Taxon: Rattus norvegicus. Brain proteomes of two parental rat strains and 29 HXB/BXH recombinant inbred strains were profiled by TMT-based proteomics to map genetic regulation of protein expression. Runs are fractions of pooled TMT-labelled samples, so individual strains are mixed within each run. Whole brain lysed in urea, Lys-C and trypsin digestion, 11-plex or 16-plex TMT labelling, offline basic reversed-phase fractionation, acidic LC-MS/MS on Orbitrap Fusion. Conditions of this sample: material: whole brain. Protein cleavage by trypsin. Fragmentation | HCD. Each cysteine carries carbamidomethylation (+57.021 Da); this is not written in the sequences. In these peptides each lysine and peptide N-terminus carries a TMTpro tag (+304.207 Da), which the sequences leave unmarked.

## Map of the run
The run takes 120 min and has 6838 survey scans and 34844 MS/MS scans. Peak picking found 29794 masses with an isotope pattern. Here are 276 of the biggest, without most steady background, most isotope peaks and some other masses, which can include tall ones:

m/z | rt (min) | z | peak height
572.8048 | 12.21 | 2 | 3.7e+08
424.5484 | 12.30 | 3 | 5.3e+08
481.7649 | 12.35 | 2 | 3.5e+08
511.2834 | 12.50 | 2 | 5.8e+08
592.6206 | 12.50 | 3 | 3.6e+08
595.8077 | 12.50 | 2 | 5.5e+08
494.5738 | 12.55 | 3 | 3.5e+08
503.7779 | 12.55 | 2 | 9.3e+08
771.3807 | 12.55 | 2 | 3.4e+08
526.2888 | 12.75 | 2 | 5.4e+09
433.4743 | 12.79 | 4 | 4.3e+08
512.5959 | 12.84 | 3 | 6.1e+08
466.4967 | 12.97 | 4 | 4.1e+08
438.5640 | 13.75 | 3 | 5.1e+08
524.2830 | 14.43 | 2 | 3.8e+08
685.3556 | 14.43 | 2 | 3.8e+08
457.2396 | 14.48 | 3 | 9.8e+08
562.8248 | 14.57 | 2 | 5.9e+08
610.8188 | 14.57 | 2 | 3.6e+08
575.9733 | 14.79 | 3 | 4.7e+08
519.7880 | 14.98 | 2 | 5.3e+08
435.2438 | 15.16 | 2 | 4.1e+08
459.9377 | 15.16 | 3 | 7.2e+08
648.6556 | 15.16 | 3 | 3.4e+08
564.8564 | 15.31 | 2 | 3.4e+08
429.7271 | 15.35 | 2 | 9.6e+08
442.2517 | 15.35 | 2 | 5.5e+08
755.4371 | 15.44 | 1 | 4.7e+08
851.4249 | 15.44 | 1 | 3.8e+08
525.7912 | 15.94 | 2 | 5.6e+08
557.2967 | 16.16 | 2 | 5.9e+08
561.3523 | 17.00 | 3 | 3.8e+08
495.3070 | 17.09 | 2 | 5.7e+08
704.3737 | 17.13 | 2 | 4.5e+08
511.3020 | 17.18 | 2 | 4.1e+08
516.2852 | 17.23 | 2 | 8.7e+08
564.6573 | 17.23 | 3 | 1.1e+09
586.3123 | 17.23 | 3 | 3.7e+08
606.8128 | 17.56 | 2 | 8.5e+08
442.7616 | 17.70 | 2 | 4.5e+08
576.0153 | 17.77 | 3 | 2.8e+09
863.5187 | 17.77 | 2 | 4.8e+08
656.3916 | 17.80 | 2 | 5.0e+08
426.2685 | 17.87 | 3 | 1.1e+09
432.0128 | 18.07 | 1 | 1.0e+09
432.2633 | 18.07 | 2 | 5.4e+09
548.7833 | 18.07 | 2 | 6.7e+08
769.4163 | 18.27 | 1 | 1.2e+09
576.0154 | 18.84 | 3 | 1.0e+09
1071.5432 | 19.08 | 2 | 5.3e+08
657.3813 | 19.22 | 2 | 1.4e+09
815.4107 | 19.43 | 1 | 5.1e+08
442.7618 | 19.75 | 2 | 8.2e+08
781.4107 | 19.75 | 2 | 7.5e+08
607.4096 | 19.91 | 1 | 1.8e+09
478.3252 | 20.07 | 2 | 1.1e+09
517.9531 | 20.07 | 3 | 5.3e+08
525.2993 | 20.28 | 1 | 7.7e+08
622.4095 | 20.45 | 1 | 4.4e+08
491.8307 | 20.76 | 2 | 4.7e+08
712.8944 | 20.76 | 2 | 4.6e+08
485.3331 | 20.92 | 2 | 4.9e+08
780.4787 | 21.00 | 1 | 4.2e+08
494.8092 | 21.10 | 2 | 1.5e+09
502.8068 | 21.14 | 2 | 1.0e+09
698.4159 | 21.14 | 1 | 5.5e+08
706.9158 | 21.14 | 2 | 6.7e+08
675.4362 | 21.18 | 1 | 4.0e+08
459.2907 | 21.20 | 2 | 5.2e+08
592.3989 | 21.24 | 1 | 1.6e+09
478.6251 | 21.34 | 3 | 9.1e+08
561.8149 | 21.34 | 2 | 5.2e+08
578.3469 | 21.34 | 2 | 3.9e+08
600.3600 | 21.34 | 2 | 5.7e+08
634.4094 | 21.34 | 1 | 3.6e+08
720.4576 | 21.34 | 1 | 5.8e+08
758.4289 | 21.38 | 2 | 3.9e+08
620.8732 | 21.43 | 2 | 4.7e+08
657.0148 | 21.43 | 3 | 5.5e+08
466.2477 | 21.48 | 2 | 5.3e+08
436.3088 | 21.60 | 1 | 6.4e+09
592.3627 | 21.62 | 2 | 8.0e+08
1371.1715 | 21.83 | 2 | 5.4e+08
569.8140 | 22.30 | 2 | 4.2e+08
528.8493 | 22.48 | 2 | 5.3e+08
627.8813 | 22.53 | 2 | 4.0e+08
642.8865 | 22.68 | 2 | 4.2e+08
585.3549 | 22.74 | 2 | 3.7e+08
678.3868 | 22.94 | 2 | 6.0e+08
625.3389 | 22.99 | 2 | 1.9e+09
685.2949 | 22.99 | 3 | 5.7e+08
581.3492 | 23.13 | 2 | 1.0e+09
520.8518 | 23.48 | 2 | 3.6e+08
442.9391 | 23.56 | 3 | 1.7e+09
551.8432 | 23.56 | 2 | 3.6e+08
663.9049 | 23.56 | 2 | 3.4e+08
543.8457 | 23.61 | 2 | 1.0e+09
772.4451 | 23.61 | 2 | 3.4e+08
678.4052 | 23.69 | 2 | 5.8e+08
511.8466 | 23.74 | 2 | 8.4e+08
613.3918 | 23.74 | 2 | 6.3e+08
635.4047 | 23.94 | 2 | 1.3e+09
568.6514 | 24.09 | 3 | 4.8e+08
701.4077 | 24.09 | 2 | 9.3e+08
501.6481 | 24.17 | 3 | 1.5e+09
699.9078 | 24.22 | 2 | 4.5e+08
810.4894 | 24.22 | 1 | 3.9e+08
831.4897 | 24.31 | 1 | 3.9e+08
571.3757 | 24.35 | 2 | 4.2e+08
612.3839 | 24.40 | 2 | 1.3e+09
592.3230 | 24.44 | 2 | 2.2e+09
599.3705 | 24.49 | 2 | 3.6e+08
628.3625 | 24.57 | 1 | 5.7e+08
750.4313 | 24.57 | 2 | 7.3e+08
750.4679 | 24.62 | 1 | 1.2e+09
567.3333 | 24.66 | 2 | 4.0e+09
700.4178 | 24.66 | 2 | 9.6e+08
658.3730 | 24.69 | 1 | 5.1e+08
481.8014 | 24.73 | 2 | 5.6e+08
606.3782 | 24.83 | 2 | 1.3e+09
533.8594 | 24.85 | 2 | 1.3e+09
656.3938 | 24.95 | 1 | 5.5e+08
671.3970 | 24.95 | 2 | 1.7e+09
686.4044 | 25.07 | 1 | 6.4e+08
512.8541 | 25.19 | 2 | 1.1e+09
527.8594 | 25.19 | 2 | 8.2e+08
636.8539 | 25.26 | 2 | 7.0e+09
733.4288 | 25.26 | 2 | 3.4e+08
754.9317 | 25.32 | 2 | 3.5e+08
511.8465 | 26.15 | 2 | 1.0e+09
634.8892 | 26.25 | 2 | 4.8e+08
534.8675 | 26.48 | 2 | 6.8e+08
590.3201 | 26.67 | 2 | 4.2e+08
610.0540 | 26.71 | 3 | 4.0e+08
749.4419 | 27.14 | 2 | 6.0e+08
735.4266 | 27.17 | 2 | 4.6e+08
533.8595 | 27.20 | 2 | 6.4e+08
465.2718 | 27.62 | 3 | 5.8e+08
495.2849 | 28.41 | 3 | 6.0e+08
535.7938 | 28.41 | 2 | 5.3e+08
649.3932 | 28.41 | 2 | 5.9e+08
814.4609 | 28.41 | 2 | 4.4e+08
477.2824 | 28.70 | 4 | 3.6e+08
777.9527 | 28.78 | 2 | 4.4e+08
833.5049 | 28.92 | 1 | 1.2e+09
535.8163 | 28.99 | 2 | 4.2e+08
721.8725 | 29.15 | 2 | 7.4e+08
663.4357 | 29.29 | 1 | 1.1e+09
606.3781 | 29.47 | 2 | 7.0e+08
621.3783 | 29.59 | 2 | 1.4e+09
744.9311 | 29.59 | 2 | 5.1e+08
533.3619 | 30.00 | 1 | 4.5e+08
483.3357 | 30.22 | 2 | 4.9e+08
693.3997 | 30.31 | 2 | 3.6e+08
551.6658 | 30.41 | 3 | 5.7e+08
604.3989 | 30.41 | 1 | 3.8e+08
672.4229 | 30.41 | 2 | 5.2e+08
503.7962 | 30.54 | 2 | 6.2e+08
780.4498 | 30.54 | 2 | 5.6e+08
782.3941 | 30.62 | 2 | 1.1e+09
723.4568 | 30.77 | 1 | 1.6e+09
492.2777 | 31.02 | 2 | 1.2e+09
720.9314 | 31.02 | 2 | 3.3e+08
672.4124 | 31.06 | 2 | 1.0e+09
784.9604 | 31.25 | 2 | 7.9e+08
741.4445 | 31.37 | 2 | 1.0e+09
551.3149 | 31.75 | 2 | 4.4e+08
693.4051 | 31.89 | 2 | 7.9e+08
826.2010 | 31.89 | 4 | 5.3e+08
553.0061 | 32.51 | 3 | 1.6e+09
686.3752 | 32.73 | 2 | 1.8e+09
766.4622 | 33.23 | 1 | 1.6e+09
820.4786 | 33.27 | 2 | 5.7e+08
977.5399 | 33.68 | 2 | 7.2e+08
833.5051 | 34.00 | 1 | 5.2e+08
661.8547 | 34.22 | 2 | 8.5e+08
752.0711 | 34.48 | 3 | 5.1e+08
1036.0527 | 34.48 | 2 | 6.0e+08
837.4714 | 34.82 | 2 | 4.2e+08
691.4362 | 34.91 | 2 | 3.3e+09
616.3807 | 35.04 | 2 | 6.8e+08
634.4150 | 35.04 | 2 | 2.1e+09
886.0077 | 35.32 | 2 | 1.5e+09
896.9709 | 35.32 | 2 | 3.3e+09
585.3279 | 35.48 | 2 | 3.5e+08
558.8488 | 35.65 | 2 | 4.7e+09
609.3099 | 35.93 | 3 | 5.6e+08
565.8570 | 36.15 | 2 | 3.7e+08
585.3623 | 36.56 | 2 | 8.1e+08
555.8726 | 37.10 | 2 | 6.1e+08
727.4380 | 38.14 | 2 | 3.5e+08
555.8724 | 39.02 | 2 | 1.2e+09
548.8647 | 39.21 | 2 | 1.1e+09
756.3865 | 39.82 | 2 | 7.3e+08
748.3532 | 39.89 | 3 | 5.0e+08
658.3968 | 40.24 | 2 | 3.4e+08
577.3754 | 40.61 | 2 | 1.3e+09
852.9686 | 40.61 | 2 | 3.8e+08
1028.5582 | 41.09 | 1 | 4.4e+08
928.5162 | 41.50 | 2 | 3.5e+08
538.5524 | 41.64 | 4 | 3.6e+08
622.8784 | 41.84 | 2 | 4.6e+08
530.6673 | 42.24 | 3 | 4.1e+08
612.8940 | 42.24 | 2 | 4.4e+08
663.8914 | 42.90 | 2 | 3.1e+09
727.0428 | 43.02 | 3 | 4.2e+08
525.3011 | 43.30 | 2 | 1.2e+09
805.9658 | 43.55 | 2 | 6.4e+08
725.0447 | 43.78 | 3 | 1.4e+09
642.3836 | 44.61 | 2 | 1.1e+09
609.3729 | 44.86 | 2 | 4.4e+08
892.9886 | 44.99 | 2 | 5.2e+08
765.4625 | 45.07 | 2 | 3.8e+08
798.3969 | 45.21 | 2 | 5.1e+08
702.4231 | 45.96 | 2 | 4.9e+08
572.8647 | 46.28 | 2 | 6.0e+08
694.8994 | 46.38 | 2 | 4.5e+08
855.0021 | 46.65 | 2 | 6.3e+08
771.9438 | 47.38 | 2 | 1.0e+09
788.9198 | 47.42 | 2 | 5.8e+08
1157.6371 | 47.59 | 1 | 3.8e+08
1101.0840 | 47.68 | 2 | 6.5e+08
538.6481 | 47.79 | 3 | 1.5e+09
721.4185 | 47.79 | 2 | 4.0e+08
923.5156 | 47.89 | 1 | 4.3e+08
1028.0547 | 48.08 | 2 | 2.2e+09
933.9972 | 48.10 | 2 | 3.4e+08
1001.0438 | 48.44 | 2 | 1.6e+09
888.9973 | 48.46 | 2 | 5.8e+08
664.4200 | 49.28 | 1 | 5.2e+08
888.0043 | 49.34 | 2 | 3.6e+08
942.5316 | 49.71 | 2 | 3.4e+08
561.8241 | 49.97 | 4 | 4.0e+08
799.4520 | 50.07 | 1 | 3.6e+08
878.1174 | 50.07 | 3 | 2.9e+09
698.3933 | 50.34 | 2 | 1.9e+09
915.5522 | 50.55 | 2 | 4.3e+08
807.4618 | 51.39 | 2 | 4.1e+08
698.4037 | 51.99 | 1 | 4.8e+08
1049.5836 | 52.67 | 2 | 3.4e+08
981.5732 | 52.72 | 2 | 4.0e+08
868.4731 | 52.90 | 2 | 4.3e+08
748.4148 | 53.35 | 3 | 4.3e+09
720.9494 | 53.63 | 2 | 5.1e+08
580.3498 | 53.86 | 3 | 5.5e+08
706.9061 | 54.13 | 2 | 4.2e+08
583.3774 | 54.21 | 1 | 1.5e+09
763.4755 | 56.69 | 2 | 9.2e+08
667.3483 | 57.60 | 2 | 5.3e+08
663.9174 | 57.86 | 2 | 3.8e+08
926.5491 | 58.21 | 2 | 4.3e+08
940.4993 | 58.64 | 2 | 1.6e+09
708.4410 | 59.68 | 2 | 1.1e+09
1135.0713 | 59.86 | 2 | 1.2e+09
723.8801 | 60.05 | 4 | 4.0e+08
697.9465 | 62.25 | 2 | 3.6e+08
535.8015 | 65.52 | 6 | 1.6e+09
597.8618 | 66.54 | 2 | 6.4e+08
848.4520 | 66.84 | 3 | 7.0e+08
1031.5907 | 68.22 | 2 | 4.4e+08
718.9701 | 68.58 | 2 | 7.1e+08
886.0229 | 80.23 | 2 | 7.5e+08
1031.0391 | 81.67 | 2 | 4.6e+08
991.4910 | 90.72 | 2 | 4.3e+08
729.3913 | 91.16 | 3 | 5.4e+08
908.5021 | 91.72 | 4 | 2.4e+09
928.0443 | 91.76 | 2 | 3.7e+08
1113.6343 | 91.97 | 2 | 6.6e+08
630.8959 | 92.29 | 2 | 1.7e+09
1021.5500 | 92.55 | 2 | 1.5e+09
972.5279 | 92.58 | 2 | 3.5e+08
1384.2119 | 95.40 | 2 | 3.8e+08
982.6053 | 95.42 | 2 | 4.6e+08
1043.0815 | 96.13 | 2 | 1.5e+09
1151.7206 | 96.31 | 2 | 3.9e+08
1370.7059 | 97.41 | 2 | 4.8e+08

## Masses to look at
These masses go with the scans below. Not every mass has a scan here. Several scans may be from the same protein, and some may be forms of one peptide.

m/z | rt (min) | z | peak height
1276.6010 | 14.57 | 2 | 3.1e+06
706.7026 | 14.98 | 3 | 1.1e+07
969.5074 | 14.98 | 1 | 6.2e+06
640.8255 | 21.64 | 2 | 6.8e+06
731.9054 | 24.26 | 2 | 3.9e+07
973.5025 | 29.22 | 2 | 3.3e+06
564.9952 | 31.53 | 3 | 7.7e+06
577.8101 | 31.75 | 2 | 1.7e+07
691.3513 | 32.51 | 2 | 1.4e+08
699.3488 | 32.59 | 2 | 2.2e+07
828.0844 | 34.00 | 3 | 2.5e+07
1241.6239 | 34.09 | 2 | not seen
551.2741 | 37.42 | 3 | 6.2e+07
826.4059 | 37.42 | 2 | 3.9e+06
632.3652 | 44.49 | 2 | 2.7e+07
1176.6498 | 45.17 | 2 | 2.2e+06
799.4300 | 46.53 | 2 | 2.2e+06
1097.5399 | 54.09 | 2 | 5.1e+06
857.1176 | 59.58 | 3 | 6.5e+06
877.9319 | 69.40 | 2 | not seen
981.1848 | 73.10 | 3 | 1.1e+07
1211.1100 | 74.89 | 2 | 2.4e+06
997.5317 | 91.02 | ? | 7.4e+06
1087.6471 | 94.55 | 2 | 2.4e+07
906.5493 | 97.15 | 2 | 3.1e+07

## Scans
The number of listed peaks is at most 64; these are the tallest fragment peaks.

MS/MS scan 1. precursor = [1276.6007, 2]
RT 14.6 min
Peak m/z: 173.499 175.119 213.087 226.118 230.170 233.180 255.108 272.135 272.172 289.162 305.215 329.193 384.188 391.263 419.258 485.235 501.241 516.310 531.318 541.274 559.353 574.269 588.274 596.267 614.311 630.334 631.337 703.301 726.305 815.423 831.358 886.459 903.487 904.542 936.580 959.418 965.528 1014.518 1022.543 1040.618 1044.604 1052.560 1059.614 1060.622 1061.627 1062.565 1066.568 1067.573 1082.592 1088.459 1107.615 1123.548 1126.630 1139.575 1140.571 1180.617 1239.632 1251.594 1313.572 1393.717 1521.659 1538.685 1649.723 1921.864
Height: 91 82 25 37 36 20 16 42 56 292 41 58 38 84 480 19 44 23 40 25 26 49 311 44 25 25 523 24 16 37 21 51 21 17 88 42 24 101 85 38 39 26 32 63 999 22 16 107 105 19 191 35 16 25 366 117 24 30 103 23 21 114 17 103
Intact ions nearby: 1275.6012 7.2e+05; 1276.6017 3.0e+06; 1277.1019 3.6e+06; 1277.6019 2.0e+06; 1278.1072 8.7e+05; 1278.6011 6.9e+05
Candidate: NPDPSAQPQPQEQQDSPDNR - near certain, 99%
From: Serpin family F member 2 (Serpinf2, A0A8I6AQI7)
Peak labels: 175.119 y1; 213.087 int. PD; 226.118 int. QP; 272.135 y2-NH3; 289.162 y2; 305.215 tag ion; 384.188 int. PSAQ; 391.263 a1; 419.258 b1; 501.241 y4; 516.310 b2; 588.274 y5; 596.267 int. PDPSAQ; 614.311 b3-NH3; 631.337 b3; 703.301 y6; 726.305 int. PQEQQD; 815.423 b5; 831.358 y7; 886.459 b6; 959.418 y8; 1014.518 b7; 1088.459 y9; 1239.632 b9; 1313.572 y11; 1521.659 y13-NH3; 1538.685 y13; 1649.723 y14-NH3; 1921.864 y17

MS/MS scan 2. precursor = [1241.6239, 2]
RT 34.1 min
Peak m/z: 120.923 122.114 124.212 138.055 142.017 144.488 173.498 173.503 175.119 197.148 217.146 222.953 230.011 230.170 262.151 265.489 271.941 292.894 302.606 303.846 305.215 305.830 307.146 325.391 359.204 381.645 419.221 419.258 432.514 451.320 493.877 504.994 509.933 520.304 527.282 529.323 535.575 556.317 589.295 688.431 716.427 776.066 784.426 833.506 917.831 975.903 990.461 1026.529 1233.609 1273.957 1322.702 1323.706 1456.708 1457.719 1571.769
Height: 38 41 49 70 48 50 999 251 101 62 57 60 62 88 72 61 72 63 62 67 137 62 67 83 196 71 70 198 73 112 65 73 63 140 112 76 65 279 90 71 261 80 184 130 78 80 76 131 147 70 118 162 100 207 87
Candidate: NHLDQNPQLQWNTTEPSR - near certain, 99%
From: Gamma-aminobutyric acid type B receptor subunit 2 (Gabbr2, O88871)
Peak labels: 175.119 y1; 262.151 y2; 305.215 tag ion; 359.204 y3; 419.258 b1; 556.317 b2; 589.295 y5; 784.426 b4; 990.461 y8; 1026.529 b6; 1456.708 y12

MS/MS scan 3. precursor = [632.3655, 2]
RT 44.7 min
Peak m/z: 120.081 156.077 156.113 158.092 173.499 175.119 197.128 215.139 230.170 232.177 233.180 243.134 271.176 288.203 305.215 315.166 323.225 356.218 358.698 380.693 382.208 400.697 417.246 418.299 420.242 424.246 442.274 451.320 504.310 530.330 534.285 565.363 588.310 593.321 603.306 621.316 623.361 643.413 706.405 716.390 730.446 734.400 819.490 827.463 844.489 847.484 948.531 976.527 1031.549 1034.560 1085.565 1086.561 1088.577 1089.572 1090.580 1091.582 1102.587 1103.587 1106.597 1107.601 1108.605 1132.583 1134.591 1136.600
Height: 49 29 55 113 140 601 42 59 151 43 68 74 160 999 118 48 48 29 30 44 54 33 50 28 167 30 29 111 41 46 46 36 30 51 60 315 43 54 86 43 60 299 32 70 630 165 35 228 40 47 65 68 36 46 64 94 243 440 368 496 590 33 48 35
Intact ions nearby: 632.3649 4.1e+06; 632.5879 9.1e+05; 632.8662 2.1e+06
Candidate: DNSILEIR - near certain, 99%
From: Leucine-rich repeat transmembrane protein FLRT3 (Flrt3, B1H234)
Peak labels: 158.092 y1-NH3; 175.119 y1; 215.139 int. LE-CO; 243.134 int. LE; 271.176 y2-NH3; 288.203 y2; 305.215 tag ion; 315.166 int. NSI; 356.218 int. ILE; 417.246 y3; 420.242 b1; 530.330 y4; 534.285 b2; 593.321 a3; 603.306 b3-H2O; 621.316 b3; 623.361 precursor-H2O(2+); 643.413 y5; 706.405 a4; 716.390 b4-H2O; 730.446 y6; 734.400 b4; 819.490 a5; 827.463 y7-NH3; 844.489 y7; 847.484 b5; 948.531 a6; 976.527 b6

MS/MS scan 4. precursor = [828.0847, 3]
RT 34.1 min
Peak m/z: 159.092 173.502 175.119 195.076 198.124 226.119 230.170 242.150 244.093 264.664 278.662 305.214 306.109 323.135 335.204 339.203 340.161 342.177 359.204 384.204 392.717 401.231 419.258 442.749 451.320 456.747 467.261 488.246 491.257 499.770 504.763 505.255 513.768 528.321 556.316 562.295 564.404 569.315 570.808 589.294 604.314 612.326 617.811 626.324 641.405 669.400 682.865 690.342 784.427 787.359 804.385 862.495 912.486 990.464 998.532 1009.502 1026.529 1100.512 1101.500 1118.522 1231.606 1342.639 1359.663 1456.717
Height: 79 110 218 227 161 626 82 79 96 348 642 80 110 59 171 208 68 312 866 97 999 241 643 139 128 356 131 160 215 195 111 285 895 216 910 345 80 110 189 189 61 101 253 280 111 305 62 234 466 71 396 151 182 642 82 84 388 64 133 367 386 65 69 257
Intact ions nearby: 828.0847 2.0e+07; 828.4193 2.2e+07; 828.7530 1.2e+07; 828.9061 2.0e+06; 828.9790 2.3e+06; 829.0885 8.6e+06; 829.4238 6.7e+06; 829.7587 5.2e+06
The same neutral mass as scan 2, at another charge and at about the same time. The peaks in common include that scan's b2, b4, b6, y1, y3, y5, y8 and y12.
Candidate: NHLDQNPQLQWNTTEPSR - near certain, 99%
From: Gamma-aminobutyric acid type B receptor subunit 2 (Gabbr2, O88871)
Peak labels: 159.092 imm. W; 175.119 y1; 198.124 int. PQ-CO; 226.119 int. PQ; 242.150 int. QL; 244.093 int. DQ; 278.662 b2(2+); 305.214 tag ion; 335.204 b3(2+); 339.203 int. PQL; 340.161 int. QNP; 342.177 y3-NH3; 359.204 y3; 384.204 b4-NH3(2+); 392.717 b4(2+); 419.258 b1; 456.747 b5(2+); 467.261 int. PQLQ; 488.246 y4; 504.763 b6-H2O(2+); 505.255 b6-NH3(2+); 513.768 b6(2+); 528.321 a2; 556.316 b2; 562.295 b7(2+); 589.294 y5; 617.811 b8-NH3(2+); 626.324 b8(2+); 641.405 a3; 669.400 b3; 682.865 b9(2+); 690.342 y6; 784.427 b4; 787.359 y7-NH3; 804.385 y7; 912.486 b5; 990.464 y8; 998.532 a6; 1009.502 b6-NH3; 1026.529 b6; 1100.512 y9-H2O; 1101.500 y9-NH3; 1118.522 y9; 1231.606 y10; 1342.639 y11-NH3; 1359.663 y11; 1456.717 y12

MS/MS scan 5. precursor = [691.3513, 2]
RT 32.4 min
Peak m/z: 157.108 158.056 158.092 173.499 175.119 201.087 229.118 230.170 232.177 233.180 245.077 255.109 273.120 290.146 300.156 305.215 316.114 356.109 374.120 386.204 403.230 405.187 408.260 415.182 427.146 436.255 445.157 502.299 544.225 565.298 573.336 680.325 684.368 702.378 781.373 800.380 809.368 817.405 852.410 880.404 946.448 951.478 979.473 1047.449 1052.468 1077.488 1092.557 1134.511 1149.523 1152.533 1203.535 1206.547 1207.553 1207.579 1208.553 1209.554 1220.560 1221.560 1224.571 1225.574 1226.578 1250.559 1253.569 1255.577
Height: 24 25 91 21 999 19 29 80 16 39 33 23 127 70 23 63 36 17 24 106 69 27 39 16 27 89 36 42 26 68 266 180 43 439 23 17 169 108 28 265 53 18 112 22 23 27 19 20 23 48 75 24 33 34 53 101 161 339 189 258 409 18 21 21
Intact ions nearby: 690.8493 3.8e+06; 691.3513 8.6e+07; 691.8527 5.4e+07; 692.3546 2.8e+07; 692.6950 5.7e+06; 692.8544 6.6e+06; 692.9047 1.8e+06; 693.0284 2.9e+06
Candidate: MEDEAVLDR - near certain, 99%
From: Isoform 3 of Electrogenic sodium bicarbonate cotransporter 1 (Slc4a4, Q9JI66-3) (or a close relative)
Peak labels: 157.108 y1-H2O; 158.092 y1-NH3; 175.119 y1; 201.087 int. EA; 229.118 int. LD; 245.077 int. ED; 273.120 y2-NH3; 290.146 y2; 300.156 int. EAV; 305.215 tag ion; 316.114 int. DEA; 356.109 int. EDE-H2O; 374.120 int. EDE; 386.204 y3-NH3; 403.230 y3; 408.260 a1; 415.182 int. DEAV; 436.255 b1; 445.157 int. EDEA; 502.299 y4; 565.298 b2; 573.336 y5; 680.325 b3; 684.368 y6-H2O; 702.378 y6; 781.373 a4; 800.380 y7-NH3; 809.368 b4; 817.405 y7; 852.410 a5; 880.404 b5; 946.448 y8; 951.478 a6; 979.473 b6; 1092.557 b7; 1207.579 b8

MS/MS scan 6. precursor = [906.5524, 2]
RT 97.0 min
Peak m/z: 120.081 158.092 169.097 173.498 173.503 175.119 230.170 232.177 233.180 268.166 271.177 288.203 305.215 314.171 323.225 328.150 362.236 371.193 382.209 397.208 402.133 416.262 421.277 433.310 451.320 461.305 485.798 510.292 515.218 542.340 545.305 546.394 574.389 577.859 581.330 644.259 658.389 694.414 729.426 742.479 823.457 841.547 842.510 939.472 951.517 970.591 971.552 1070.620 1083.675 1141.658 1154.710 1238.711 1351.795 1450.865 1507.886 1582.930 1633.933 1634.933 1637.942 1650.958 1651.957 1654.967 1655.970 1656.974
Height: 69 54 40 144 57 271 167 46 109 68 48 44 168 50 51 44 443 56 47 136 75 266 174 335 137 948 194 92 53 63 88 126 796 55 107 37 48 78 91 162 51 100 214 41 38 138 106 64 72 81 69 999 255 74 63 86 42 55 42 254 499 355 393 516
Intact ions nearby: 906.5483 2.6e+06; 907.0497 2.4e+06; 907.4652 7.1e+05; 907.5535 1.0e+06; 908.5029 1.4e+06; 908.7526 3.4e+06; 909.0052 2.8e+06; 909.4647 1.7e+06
Candidate: GVLPAVELAIEQIR - near certain, 99%
From: Gamma-aminobutyric acid type B receptor subunit 2 (Gabbr2, O88871)
Peak labels: 158.092 y1-NH3; 169.097 int. PA; 175.119 y1; 268.166 int. PAV; 271.177 y2-NH3; 288.203 y2; 305.215 tag ion; 314.171 int. ELA; 362.236 b1; 371.193 int. IEQ; 397.208 int. PAVE; 416.262 y3; 433.310 a2; 461.305 b2; 510.292 int. PAVEL; 545.305 y4; 546.394 a3; 574.389 b3; 581.330 int. PAVELA; 658.389 y5; 729.426 y6; 742.479 b5; 841.547 b6; 842.510 y7; 970.591 b7; 971.552 y8; 1070.620 y9; 1083.675 b8; 1141.658 y10; 1154.710 b9; 1238.711 y11; 1351.795 y12; 1450.865 y13

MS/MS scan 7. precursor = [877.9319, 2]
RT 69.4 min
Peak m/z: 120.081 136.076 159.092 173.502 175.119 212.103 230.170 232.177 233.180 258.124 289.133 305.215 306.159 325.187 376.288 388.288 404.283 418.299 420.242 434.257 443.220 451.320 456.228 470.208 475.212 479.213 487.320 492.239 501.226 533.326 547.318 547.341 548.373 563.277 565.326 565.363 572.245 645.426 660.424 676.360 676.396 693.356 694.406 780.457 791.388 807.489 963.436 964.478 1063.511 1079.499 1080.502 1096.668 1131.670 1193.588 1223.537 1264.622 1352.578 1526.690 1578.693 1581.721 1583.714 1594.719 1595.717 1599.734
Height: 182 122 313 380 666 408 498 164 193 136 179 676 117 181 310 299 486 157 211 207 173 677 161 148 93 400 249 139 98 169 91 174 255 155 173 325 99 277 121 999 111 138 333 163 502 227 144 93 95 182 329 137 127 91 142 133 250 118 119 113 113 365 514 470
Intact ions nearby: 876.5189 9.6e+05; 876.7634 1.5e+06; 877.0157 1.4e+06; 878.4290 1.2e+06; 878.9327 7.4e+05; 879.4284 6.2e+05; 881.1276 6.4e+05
Candidate: VECVGDDIAWMR - near certain, 99%
From: Phosphoenolpyruvate carboxykinase [GTP], mitochondrial (Pck2, F1LQJ7)
Peak labels: 159.092 imm. W; 175.119 y1; 289.133 y2-NH3; 305.215 tag ion; 306.159 y2; 376.288 a1; 404.283 b1; 475.212 y3-NH3; 492.239 y3; 533.326 b2; 563.277 y4; 676.360 y5; 693.356 b3; 791.388 y6; 963.436 y8; 964.478 b6; 1079.499 b7

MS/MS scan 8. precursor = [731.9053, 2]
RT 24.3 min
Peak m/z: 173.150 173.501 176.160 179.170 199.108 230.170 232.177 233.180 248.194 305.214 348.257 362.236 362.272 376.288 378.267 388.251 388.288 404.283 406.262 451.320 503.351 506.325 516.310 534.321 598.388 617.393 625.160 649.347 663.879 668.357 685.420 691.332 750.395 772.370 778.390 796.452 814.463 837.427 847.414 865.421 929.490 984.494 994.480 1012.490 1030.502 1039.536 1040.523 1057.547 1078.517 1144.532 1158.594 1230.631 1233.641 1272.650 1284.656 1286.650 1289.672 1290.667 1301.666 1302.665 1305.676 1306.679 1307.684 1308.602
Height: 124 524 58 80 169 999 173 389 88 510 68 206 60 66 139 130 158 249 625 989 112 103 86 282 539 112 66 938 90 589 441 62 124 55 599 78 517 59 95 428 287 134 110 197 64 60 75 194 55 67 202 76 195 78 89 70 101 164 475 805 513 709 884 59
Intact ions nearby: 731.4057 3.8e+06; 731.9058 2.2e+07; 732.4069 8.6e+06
Candidate: TQDESFK - near certain, 99%
From: Spectrin repeat containing nuclear envelope protein 1 (Syne1, A0ABK0LEP2)
Peak labels: 305.214 tag ion; 378.267 a1; 406.262 b1; 451.320 y1; 506.325 a2; 516.310 b2-H2O; 534.321 b2; 598.388 y2; 649.347 b3; 685.420 y3; 750.395 a4; 778.390 b4; 796.452 y4-H2O; 814.463 y4; 837.427 a5; 847.414 b5-H2O; 865.421 b5; 929.490 y5; 984.494 a6; 994.480 b6-H2O; 1012.490 b6; 1039.536 y6-H2O; 1040.523 y6-NH3; 1057.547 y6

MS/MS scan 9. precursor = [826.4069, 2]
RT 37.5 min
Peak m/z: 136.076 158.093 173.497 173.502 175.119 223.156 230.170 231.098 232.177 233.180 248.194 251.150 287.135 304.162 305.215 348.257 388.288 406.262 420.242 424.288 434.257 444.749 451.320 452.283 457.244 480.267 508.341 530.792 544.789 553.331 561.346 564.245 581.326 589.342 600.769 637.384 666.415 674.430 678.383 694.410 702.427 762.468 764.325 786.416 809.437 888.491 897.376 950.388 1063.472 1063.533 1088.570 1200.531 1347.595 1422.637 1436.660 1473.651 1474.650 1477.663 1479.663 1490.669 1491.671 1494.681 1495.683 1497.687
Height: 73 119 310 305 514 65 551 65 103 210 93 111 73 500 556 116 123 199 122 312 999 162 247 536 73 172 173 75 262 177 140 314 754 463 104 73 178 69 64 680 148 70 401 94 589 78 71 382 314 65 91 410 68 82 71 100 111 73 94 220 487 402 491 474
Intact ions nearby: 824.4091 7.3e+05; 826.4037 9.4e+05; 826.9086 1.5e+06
Candidate: FHLGEAEMEER - near certain, 99%
From: RCG52346, isoform CRA_b (rCG_52346, A6K128)
Peak labels: 158.093 y1-NH3; 175.119 y1; 287.135 y2-NH3; 304.162 y2; 305.215 tag ion; 424.288 a1; 444.749 b5(2+); 452.283 b1; 480.267 b6(2+); 544.789 b7(2+); 561.346 a2; 564.245 y4; 589.342 b2; 600.769 y10(2+); 674.430 a3; 702.427 b3; 764.325 y6; 888.491 b5; 950.388 y8; 1063.472 y9; 1088.570 b7; 1200.531 y10

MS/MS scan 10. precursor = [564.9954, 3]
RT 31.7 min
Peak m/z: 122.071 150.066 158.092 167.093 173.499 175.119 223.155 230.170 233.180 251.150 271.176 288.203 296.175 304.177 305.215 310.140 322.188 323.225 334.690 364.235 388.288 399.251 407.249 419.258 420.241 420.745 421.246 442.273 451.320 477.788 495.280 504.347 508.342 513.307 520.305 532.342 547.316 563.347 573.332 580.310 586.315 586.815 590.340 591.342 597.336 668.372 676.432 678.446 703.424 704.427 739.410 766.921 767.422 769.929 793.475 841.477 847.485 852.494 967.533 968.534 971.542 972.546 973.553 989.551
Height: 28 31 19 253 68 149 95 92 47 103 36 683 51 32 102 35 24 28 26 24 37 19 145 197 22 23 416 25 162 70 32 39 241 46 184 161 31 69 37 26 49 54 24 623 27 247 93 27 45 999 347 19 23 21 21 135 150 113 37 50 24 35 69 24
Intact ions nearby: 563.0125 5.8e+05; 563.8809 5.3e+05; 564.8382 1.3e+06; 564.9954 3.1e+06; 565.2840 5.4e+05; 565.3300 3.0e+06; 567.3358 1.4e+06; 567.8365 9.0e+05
Candidate: NTALHLACGK - near certain, 99%
From: Ankyrin repeat domain 28 (Ankrd28, A0A8I6APS9)
Peak labels: 223.155 int. LH-CO; 251.150 int. LH; 305.215 tag ion; 322.188 int. ALH; 334.690 y3(2+); 364.235 int. LHL; 419.258 b1; 421.246 b5(2+); 451.320 y1; 477.788 b6(2+); 495.280 y6(2+); 508.342 y2; 513.307 b7(2+); 520.305 b2; 563.347 a3; 573.332 b3-H2O; 591.342 b3; 668.372 y3; 676.432 a4; 704.427 b4; 739.410 y4; 852.494 y5; 989.551 y6

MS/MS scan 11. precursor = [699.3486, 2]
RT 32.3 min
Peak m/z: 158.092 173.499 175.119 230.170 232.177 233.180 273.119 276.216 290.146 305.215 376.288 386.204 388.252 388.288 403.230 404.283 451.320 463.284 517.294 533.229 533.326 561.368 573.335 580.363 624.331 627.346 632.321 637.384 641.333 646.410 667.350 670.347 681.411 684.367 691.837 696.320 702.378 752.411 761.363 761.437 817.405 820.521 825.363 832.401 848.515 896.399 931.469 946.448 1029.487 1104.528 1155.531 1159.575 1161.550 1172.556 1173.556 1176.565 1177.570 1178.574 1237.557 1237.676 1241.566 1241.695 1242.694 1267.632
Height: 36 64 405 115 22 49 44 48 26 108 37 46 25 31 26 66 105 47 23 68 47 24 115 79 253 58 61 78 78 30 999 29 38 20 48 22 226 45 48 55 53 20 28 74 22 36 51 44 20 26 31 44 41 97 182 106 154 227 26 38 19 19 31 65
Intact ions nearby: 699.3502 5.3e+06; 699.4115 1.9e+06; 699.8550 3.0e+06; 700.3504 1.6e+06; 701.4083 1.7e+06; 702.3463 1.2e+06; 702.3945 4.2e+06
Relative to scan 5, this peptide measures about 15.99 Da heavier. Shared peaks include scan 5's y1, y2, y3, y5, y6, y7 and y8. Shifted by that mass: that scan's b3 to 696.320, b4 to 825.363, b5 to 896.399.
Candidate: M[+15.9949]EDEAVLDR - near certain, 99%
From: Isoform 3 of Electrogenic sodium bicarbonate cotransporter 1 (Slc4a4, Q9JI66-3) (or a close relative)
Peak labels: 158.092 y1-NH3; 175.119 y1; 273.119 y2-NH3; 290.146 y2; 305.215 tag ion; 386.204 y3-NH3; 403.230 y3; 517.294 b2-CH4SO; 573.335 y5; 632.321 b3-CH4SO; 667.350 precursor-CH4SO(2+); 684.367 y6-H2O; 696.320 b3; 702.378 y6; 761.363 b4-CH4SO; 817.405 y7; 825.363 b4; 832.401 b5-CH4SO; 896.399 b5; 931.469 b6-CH4SO; 946.448 y8; 1159.575 b8-CH4SO

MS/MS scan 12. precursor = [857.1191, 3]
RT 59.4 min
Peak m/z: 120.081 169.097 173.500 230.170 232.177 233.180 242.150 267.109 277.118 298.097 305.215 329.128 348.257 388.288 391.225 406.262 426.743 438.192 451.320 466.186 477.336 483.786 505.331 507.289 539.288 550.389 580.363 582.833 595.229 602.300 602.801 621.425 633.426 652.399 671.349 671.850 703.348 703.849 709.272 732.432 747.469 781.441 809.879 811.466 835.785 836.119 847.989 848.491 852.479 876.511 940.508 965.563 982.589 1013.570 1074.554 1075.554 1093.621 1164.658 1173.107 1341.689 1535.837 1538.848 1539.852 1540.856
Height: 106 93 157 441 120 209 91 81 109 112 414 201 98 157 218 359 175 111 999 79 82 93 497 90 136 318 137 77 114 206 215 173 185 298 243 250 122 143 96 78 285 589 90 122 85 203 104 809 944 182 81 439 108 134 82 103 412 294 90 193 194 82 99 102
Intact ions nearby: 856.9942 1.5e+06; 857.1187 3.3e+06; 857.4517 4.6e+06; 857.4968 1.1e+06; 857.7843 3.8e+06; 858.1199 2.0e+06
Candidate: TVFEALQAPACHENM[+15.9949]VK - near certain, 99%
From: AP-2 complex subunit alpha (Ap2a1, A0A8I6A4J2)
Peak labels: 120.081 imm. F; 169.097 int. AP; 242.150 int. LQ; 267.109 int. HE; 277.118 int. FE; 298.097 int. CH; 305.215 tag ion; 329.128 int. PAC; 406.262 b1; 451.320 y1; 466.186 int. PACH; 477.336 a2; 505.331 b2; 507.289 y6-CH4SO(2+); 539.288 y6(2+); 550.389 y2; 595.229 int. PACHE; 633.426 y3-CH4SO; 652.399 b3; 671.349 y9-CH4SO(2+); 671.850 y9-CH4SO(2+)+i; 703.348 y9(2+); 703.849 y9(2+)+i; 709.272 int. PACHEN; 747.469 y4-CH4SO; 781.441 b4; 811.466 y4; 835.785 precursor-CH4SO(3+); 836.119 precursor-CH4SO(3+)+i; 852.479 b5; 876.511 y5-CH4SO; 940.508 y5; 965.563 b6; 1013.570 y6-CH4SO; 1093.621 b7; 1164.658 b8; 1341.689 y9-CH4SO

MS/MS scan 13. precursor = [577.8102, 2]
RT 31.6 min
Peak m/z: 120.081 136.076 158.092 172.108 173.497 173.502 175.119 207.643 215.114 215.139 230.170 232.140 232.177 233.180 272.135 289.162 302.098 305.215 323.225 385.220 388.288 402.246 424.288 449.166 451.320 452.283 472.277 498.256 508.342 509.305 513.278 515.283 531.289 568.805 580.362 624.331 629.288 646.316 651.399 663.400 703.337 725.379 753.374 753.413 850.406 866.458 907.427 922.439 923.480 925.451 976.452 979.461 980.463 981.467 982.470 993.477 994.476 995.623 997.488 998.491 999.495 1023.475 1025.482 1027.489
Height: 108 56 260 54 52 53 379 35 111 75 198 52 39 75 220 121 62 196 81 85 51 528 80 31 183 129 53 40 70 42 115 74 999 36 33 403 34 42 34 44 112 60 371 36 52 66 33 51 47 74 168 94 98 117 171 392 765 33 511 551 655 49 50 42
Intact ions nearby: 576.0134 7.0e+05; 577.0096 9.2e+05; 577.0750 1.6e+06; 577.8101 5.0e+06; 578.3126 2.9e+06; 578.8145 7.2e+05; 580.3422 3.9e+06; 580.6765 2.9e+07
Candidate: FGDELGGR - near certain, 99%
From: Voltage-dependent N-type calcium channel subunit alpha-1B (Cacna1b, Q02294)
Peak labels: 120.081 imm. F; 158.092 y1-NH3; 175.119 y1; 215.114 y2-NH3; 232.140 y2; 272.135 y3-NH3; 289.162 y3; 302.098 int. GDE; 305.215 tag ion; 385.220 y4-NH3; 402.246 y4; 424.288 a1; 452.283 b1; 509.305 b2; 513.278 y5-H2O; 531.289 y5; 568.805 precursor-H2O(2+); 624.331 b3; 629.288 y6-NH3; 646.316 y6; 703.337 y7; 725.379 a4; 753.374 b4; 866.458 b5; 923.480 b6

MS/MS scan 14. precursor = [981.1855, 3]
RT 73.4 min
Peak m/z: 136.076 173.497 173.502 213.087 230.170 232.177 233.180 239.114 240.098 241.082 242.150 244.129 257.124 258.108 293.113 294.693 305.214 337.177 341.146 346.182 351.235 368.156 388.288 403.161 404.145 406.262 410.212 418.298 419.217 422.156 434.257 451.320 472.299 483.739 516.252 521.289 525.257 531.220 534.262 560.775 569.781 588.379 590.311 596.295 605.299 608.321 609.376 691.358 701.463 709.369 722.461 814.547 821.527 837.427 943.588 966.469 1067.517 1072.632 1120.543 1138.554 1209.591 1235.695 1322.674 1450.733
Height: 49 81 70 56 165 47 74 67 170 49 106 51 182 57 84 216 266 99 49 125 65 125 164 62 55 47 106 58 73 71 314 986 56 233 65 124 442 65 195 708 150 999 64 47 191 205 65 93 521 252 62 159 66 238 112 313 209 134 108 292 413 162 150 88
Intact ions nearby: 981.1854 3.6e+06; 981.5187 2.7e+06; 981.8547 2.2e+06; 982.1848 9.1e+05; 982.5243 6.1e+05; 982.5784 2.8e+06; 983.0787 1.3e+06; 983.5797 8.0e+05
Candidate: ESSTQETAALQQQYEEILHK - near certain, 99%
From: Spectrin repeat containing nuclear envelope protein 1 (Syne1, A0ABK0LEP2)
Peak labels: 136.076 imm. Y; 240.098 int. QE-H2O; 242.150 int. LQ; 244.129 int. TAA; 257.124 int. QQ; 258.108 int. QE; 293.113 int. YE; 294.693 y2(2+); 305.214 tag ion; 351.235 y3(2+); 404.145 int. YEE-H2O; 406.262 a1; 422.156 int. YEE; 434.257 b1; 451.320 y1; 472.299 y5(2+); 521.289 b2; 588.379 y2; 590.311 b3-H2O; 608.321 b3; 691.358 b4-H2O; 701.463 y3; 709.369 b4; 814.547 y4; 837.427 b5; 943.588 y5; 966.469 b6; 1067.517 b7; 1072.632 y6; 1120.543 b8-H2O; 1138.554 b8; 1209.591 b9; 1235.695 y7; 1322.674 b10; 1450.733 b11

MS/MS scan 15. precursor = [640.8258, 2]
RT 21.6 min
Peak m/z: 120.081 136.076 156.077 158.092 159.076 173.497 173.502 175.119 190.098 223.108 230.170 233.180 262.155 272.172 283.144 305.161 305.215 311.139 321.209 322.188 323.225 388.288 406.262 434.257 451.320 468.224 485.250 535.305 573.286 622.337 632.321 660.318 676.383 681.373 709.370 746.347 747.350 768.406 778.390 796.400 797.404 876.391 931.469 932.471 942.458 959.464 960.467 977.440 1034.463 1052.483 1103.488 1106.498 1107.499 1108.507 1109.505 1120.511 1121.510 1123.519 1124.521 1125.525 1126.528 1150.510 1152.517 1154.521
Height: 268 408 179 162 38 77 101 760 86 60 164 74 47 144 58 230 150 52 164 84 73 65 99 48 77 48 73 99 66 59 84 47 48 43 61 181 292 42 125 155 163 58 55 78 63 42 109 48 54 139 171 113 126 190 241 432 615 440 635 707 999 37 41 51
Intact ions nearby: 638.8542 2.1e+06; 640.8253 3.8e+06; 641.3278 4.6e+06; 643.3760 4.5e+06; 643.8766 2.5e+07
Candidate: TESSSYFR - near certain, 99%
From: Voltage-dependent N-type calcium channel subunit alpha-1B (Cacna1b, Q02294)
Peak labels: 120.081 imm. F; 136.076 imm. Y; 158.092 y1-NH3; 175.119 y1; 305.161 y2-NH3; 305.215 tag ion; 322.188 y2; 406.262 b1; 468.224 y3-NH3; 485.250 y3; 535.305 b2; 622.337 b3; 681.373 a4; 709.370 b4; 746.347 y6; 768.406 a5; 778.390 b5-H2O; 796.400 b5; 931.469 a6; 959.464 b6

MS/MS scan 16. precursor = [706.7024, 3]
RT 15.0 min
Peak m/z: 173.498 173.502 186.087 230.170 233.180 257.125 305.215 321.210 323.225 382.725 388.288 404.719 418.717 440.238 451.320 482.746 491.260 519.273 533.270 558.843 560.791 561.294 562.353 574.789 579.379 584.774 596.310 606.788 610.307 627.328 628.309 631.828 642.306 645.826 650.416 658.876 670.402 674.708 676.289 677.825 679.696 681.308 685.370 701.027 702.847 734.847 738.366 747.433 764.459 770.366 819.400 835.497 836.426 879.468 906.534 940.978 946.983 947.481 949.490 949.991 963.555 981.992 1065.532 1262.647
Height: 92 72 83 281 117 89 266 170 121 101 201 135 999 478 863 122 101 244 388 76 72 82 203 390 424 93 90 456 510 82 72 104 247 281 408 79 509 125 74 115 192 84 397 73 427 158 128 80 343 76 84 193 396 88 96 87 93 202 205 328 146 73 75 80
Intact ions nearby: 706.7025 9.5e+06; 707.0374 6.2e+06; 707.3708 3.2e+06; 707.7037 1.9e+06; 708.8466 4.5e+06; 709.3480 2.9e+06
Candidate: REMDQTM[+15.9949]AANAQK - near certain, 99%
From: UMP-CMP kinase (Cmpk1, Q4KM73)
Peak labels: 186.087 int. AN; 257.125 int. AAN; 305.215 tag ion; 418.717 b4(2+); 451.320 y1; 482.746 b5(2+); 533.270 b6(2+); 579.379 y2; 606.788 b7(2+); 642.306 b8(2+); 650.416 y3; 677.825 b9(2+); 685.370 precursor-CH4SO(3+); 701.027 precursor-NH3(3+); 734.847 b10(2+); 747.433 y4-NH3; 764.459 y4; 770.366 b11(2+); 819.400 b4-NH3; 835.497 y5; 836.426 b4; 906.534 y6; 1065.532 b6

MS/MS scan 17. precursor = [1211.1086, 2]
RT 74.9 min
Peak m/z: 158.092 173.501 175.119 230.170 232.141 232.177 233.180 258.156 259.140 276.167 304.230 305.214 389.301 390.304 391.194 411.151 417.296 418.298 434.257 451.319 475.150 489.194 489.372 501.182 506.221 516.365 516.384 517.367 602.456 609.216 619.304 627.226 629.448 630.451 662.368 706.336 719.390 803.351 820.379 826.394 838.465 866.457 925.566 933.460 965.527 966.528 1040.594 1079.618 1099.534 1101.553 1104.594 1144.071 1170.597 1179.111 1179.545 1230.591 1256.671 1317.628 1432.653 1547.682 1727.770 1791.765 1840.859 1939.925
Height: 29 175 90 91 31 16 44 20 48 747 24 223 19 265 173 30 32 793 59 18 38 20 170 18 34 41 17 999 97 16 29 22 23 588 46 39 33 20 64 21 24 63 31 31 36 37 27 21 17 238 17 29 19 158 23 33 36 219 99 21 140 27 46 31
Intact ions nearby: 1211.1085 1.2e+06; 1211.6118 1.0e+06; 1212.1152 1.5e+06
Candidate: LVLPM[+15.9949]DDSEPALNSLDDTR - near certain, 99%
From: Sodium/hydrogen exchanger 6 (Slc9a6, D3ZJ86)
Peak labels: 158.092 y1-NH3; 175.119 y1; 258.156 y2-H2O; 259.140 y2-NH3; 276.167 y2; 305.214 tag ion; 390.304 a1; 391.194 y3; 418.298 b1; 475.150 int. PM[+15.9949]DD; 489.194 y4-NH3; 489.372 a2; 506.221 y4; 517.367 b2; 602.456 a3; 619.304 y5; 630.451 b3; 706.336 y6; 803.351 y7-NH3; 820.379 y7; 925.566 b6-CH4SO; 933.460 y8; 1040.594 b7-CH4SO; 1101.553 y10; 1104.594 b7; 1179.111 precursor-CH4SO(2+); 1230.591 y11; 1256.671 b9-CH4SO; 1317.628 y12; 1432.653 y13; 1547.682 y14; 1727.770 y16-CH4SO; 1791.765 y16; 1840.859 y17-CH4SO; 1939.925 y18-CH4SO

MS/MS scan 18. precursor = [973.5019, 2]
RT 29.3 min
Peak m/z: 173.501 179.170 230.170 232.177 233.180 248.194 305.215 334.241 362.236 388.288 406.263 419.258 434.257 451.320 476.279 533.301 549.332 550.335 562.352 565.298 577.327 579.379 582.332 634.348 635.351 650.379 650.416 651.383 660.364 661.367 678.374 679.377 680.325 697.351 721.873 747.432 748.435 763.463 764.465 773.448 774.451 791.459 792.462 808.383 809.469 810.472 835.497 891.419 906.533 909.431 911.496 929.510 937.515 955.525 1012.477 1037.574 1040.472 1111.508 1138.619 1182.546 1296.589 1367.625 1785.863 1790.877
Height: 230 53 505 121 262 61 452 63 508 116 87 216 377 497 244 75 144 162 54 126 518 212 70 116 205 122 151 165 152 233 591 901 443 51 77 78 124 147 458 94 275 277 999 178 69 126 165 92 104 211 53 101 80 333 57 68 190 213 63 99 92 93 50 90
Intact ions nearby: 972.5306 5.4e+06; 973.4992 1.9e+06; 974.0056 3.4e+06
Relative to scan 16, this peptide measures about 172.10 Da lighter. The peaks in common include that scan's y1, y2, y3, y4, y5 and y6.
Candidate: EMDQTMAANAQK - near certain, 99%
From: UMP-CMP kinase (Cmpk1, Q4KM73)
Peak labels: 305.215 tag ion; 406.263 a1; 434.257 b1; 451.320 y1; 562.352 y2-NH3; 565.298 b2; 579.379 y2; 650.416 y3; 680.325 b3; 747.432 y4-NH3; 764.465 y4; 808.383 b4; 835.497 y5; 891.419 b5-H2O; 906.533 y6; 909.431 b5; 1012.477 a6; 1037.574 y7; 1040.472 b6; 1111.508 b7; 1138.619 y8; 1182.546 b8; 1296.589 b9; 1367.625 b10

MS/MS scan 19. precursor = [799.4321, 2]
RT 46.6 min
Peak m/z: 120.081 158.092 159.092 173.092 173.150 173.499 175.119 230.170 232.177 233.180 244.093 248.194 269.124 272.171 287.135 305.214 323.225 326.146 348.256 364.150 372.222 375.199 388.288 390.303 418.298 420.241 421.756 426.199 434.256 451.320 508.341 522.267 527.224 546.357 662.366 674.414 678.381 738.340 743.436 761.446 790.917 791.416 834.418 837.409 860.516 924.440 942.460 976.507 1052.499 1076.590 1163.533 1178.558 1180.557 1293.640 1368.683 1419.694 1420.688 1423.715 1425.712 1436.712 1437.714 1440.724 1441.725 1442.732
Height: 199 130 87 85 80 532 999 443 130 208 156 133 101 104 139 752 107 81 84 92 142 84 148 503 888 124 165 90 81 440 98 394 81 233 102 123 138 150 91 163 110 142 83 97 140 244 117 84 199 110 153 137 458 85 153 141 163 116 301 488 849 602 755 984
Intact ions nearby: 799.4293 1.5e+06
Candidate: IQQSVSEFAER - near certain, 99%
From: Spectrin repeat containing nuclear envelope protein 1 (Syne1, A0ABK0LEP2)
Peak labels: 120.081 imm. F; 158.092 y1-NH3; 175.119 y1; 287.135 y2-NH3; 305.214 tag ion; 364.150 int. SEF; 375.199 y3; 390.303 a1; 418.298 b1; 522.267 y4; 546.357 b2; 674.414 b3; 738.340 y6; 743.436 b4-H2O; 761.446 b4; 790.917 precursor-NH3(2+); 791.416 precursor-NH3(2+)+i; 837.409 y7; 860.516 b5; 924.440 y8; 1052.499 y9; 1076.590 b7; 1163.533 y10-NH3; 1180.557 y10

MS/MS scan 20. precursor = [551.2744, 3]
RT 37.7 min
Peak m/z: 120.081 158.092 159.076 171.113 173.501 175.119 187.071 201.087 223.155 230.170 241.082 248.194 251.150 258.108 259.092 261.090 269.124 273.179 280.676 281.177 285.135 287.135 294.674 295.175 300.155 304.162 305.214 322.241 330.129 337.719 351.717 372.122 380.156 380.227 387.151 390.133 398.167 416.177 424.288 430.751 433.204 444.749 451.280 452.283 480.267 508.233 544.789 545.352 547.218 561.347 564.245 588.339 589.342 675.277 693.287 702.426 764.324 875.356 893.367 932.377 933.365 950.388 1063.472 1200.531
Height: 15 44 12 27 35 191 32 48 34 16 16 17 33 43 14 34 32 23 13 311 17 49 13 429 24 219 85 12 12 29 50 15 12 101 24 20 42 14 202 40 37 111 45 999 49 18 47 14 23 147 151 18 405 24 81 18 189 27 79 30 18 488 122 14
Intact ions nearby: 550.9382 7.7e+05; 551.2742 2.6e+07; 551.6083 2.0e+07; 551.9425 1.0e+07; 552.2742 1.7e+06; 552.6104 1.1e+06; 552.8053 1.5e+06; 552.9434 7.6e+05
The same neutral mass as scan 9, at another charge and at about the same time. Recurring here: scan 9's b7(2+), y1, y2, y4, y6, y8, y9 and y10.
Candidate: FHLGEAEMEER - near certain, 99%
From: RCG52346, isoform CRA_b (rCG_52346, A6K128)
Peak labels: 120.081 imm. F; 158.092 y1-NH3; 159.076 int. GE-CO; 171.113 int. LG; 175.119 y1; 187.071 int. GE; 201.087 int. EA; 223.155 int. HL-CO; 241.082 int. EE-H2O; 251.150 int. HL; 258.108 int. GEA; 259.092 int. EE; 261.090 int. EM; 287.135 y2-NH3; 295.175 b2(2+); 300.155 int. LGE; 304.162 y2; 305.214 tag ion; 330.129 int. EAE; 351.717 b3(2+); 372.122 int. EME-H2O; 380.227 b4(2+); 387.151 int. GEAE; 390.133 int. EME; 416.177 y3-NH3; 424.288 a1; 433.204 y3; 444.749 b5(2+); 452.283 b1; 480.267 b6(2+); 544.789 b7(2+); 547.218 y4-NH3; 561.347 a2; 564.245 y4; 589.342 b2; 675.277 y5-H2O; 693.287 y5; 702.426 b3; 764.324 y6; 875.356 y7-H2O; 893.367 y7; 932.377 y8-H2O; 933.365 y8-NH3; 950.388 y8; 1063.472 y9; 1200.531 y10

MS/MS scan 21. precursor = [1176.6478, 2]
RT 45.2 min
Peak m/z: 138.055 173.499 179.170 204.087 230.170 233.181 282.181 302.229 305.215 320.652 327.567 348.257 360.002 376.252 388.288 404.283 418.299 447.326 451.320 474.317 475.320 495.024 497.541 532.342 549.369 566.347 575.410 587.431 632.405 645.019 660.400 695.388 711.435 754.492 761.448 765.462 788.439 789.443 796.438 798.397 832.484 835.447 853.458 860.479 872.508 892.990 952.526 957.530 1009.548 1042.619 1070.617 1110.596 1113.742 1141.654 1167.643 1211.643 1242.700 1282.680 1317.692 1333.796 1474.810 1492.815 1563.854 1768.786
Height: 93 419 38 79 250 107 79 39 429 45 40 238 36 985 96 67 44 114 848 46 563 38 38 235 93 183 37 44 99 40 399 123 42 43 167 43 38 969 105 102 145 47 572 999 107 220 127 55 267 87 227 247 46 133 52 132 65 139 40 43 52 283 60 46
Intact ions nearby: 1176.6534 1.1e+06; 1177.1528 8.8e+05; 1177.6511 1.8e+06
Candidate: AVGQEAPLATTGVGTEDK - near certain, 99%
From: Nestin (Nes, P21263)
Peak labels: 282.181 int. APL; 305.215 tag ion; 348.257 a1; 376.252 b1; 447.326 a2; 451.320 y1; 475.320 b2; 532.342 b3; 566.347 y2; 632.405 a4; 660.400 b4; 695.388 y3; 761.448 a5; 789.443 b5; 796.438 y4; 832.484 a6; 835.447 y5-H2O; 853.458 y5; 860.479 b6; 952.526 y6; 957.530 b7; 1009.548 y7; 1042.619 a8; 1070.617 b8; 1110.596 y8; 1141.654 b9; 1167.643 precursor-H2O(2+); 1211.643 y9; 1242.700 b10; 1282.680 y10; 1474.810 y12-H2O; 1492.815 y12; 1563.854 y13

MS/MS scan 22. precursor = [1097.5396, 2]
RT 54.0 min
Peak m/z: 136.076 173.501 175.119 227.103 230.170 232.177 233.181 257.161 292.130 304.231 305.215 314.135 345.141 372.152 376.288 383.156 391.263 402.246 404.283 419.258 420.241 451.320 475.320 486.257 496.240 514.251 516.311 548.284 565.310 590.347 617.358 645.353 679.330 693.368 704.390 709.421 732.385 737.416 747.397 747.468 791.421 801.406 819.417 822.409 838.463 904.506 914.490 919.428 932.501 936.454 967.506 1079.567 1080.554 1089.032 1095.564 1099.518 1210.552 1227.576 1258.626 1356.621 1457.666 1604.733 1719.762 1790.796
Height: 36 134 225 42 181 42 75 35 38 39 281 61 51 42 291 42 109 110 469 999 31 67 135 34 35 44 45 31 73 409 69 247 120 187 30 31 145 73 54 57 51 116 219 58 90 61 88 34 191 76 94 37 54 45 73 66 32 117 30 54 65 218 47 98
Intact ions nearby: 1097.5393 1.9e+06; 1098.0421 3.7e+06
Candidate: VADFTEQYNEQYGAVR - near certain, 99%
From: RNA-binding protein 4B (Rbm4b, Q64LC9)
Peak labels: 136.076 imm. Y; 175.119 y1; 257.161 y2-NH3; 292.130 int. QY; 305.215 tag ion; 372.152 int. NEQ; 376.288 a1; 402.246 y4; 404.283 b1; 475.320 b2; 548.284 y5-NH3; 565.310 y5; 590.347 b3; 693.368 y6; 709.421 a4; 737.416 b4; 822.409 y7; 838.463 b5; 919.428 y8-NH3; 936.454 y8; 967.506 b6; 1089.032 precursor-NH3(2+); 1095.564 b7; 1099.518 y9; 1210.552 y10-NH3; 1227.576 y10; 1258.626 b8; 1356.621 y11; 1457.666 y12; 1604.733 y13; 1719.762 y14; 1790.796 y15

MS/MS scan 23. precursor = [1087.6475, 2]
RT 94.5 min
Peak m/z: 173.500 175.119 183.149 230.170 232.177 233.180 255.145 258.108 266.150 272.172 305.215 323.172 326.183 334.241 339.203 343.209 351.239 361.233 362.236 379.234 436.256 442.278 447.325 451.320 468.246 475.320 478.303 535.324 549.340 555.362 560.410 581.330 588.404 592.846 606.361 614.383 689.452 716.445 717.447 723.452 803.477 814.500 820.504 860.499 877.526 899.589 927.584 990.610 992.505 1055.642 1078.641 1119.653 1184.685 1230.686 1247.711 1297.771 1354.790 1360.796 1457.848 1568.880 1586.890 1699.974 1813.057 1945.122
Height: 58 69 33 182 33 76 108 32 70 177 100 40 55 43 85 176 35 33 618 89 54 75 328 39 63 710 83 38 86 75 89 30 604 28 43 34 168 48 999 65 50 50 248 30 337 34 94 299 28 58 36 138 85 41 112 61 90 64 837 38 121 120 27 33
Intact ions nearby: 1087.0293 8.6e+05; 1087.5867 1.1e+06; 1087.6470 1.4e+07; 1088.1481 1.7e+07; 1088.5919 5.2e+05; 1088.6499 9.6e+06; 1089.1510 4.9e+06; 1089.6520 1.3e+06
Candidate: GILEPLQELGPPALVAPR - near certain, 99%
From: Leucine-rich repeat LGI family, member 4 (Lgi4, F7FDT1)
Peak labels: 175.119 y1; 255.145 y2-NH3; 258.108 int. QE; 266.150 int. PPA; 272.172 y2; 305.215 tag ion; 323.172 int. GPPA; 326.183 y3-NH3; 334.241 a1; 339.203 int. PLQ; 343.209 y3; 362.236 b1; 379.234 int. PPAL; 442.278 y4; 447.325 a2; 468.246 int. EPLQ; 475.320 b2; 478.303 int. PPALV; 549.340 int. PPALVA; 555.362 y5; 560.410 a3; 581.330 int. PLQEL; 588.404 b3; 689.452 a4; 717.447 b4; 723.452 y7; 803.477 y8-NH3; 814.500 b5; 820.504 y8; 860.499 y9-NH3; 877.526 y9; 899.589 a6; 927.584 b6; 990.610 y10; 1055.642 b7; 1078.641 precursor-H2O(2+); 1119.653 y11; 1184.685 b8; 1230.686 y12-NH3; 1247.711 y12; 1297.771 b9; 1354.790 b10; 1360.796 y13; 1457.848 y14; 1568.880 y15-H2O; 1586.890 y15; 1699.974 y16; 1813.057 y17

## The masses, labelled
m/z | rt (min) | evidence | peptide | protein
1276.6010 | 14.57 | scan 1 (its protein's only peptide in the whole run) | NPDPSAQPQPQEQQDSPDNR | Serpinf2 (rests on one peptide)
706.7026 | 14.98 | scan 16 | REMDQTM[+15.9949]AANAQK | Cmpk1
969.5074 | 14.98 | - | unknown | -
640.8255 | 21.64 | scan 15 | TESSSYFR | Cacna1b
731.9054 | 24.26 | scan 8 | TQDESFK | Syne1
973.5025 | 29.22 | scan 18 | EMDQTMAANAQK | Cmpk1
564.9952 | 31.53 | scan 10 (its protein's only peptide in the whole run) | NTALHLACGK | Ankrd28 (rests on one peptide)
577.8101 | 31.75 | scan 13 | FGDELGGR | Cacna1b
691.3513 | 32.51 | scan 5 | MEDEAVLDR | Slc4a4 (or a close relative)
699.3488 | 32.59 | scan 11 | M[+15.9949]EDEAVLDR | Slc4a4 (or a close relative)
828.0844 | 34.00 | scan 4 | NHLDQNPQLQWNTTEPSR | Gabbr2
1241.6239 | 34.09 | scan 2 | NHLDQNPQLQWNTTEPSR | Gabbr2
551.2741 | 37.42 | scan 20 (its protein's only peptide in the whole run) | FHLGEAEMEER | RCG52346, isoform CRA_b (A6K128) (rests on one peptide)
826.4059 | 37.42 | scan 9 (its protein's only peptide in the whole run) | FHLGEAEMEER | RCG52346, isoform CRA_b (A6K128) (rests on one peptide)
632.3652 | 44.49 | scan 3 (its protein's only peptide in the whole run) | DNSILEIR | Flrt3 (rests on one peptide)
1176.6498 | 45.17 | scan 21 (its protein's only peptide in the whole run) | AVGQEAPLATTGVGTEDK | Nes (rests on one peptide)
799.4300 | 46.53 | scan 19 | IQQSVSEFAER | Syne1
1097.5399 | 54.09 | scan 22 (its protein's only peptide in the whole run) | VADFTEQYNEQYGAVR | Rbm4b (rests on one peptide)
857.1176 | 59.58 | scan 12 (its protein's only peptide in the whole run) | TVFEALQAPACHENM[+15.9949]VK | Ap2a1 (rests on one peptide)
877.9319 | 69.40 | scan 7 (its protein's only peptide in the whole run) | VECVGDDIAWMR | Pck2 (rests on one peptide)
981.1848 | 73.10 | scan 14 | ESSTQETAALQQQYEEILHK | Syne1
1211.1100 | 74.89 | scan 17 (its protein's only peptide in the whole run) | LVLPM[+15.9949]DDSEPALNSLDDTR | Slc9a6 (rests on one peptide)
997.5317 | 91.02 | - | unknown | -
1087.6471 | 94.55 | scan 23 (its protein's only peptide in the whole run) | GILEPLQELGPPALVAPR | Lgi4 (rests on one peptide)
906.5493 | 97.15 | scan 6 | GVLPAVELAIEQIR | Gabbr2

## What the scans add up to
- Scans 2, 4 and 6: 2 peptides of Gamma-aminobutyric acid type B receptor subunit 2 (Gabbr2, O88871). These scans cover residues 75-88 and 855-872 of its 940 residues.
- Scans 8, 14 and 19: 3 peptides of Spectrin repeat containing nuclear envelope protein 1 (Syne1, A0ABK0LEP2). These scans cover residues 1552-1562, 1611-1630 and 2792-2798 of its 8820 residues.
- Scans 13 and 15: 2 peptides of Voltage-dependent N-type calcium channel subunit alpha-1B (Cacna1b, Q02294). These scans cover residues 4-11 and 459-466 of its 2336 residues.
- Scans 16 and 18: 2 peptides of UMP-CMP kinase (Cmpk1, Q4KM73). These scans cover residues 74-86 of its 196 residues.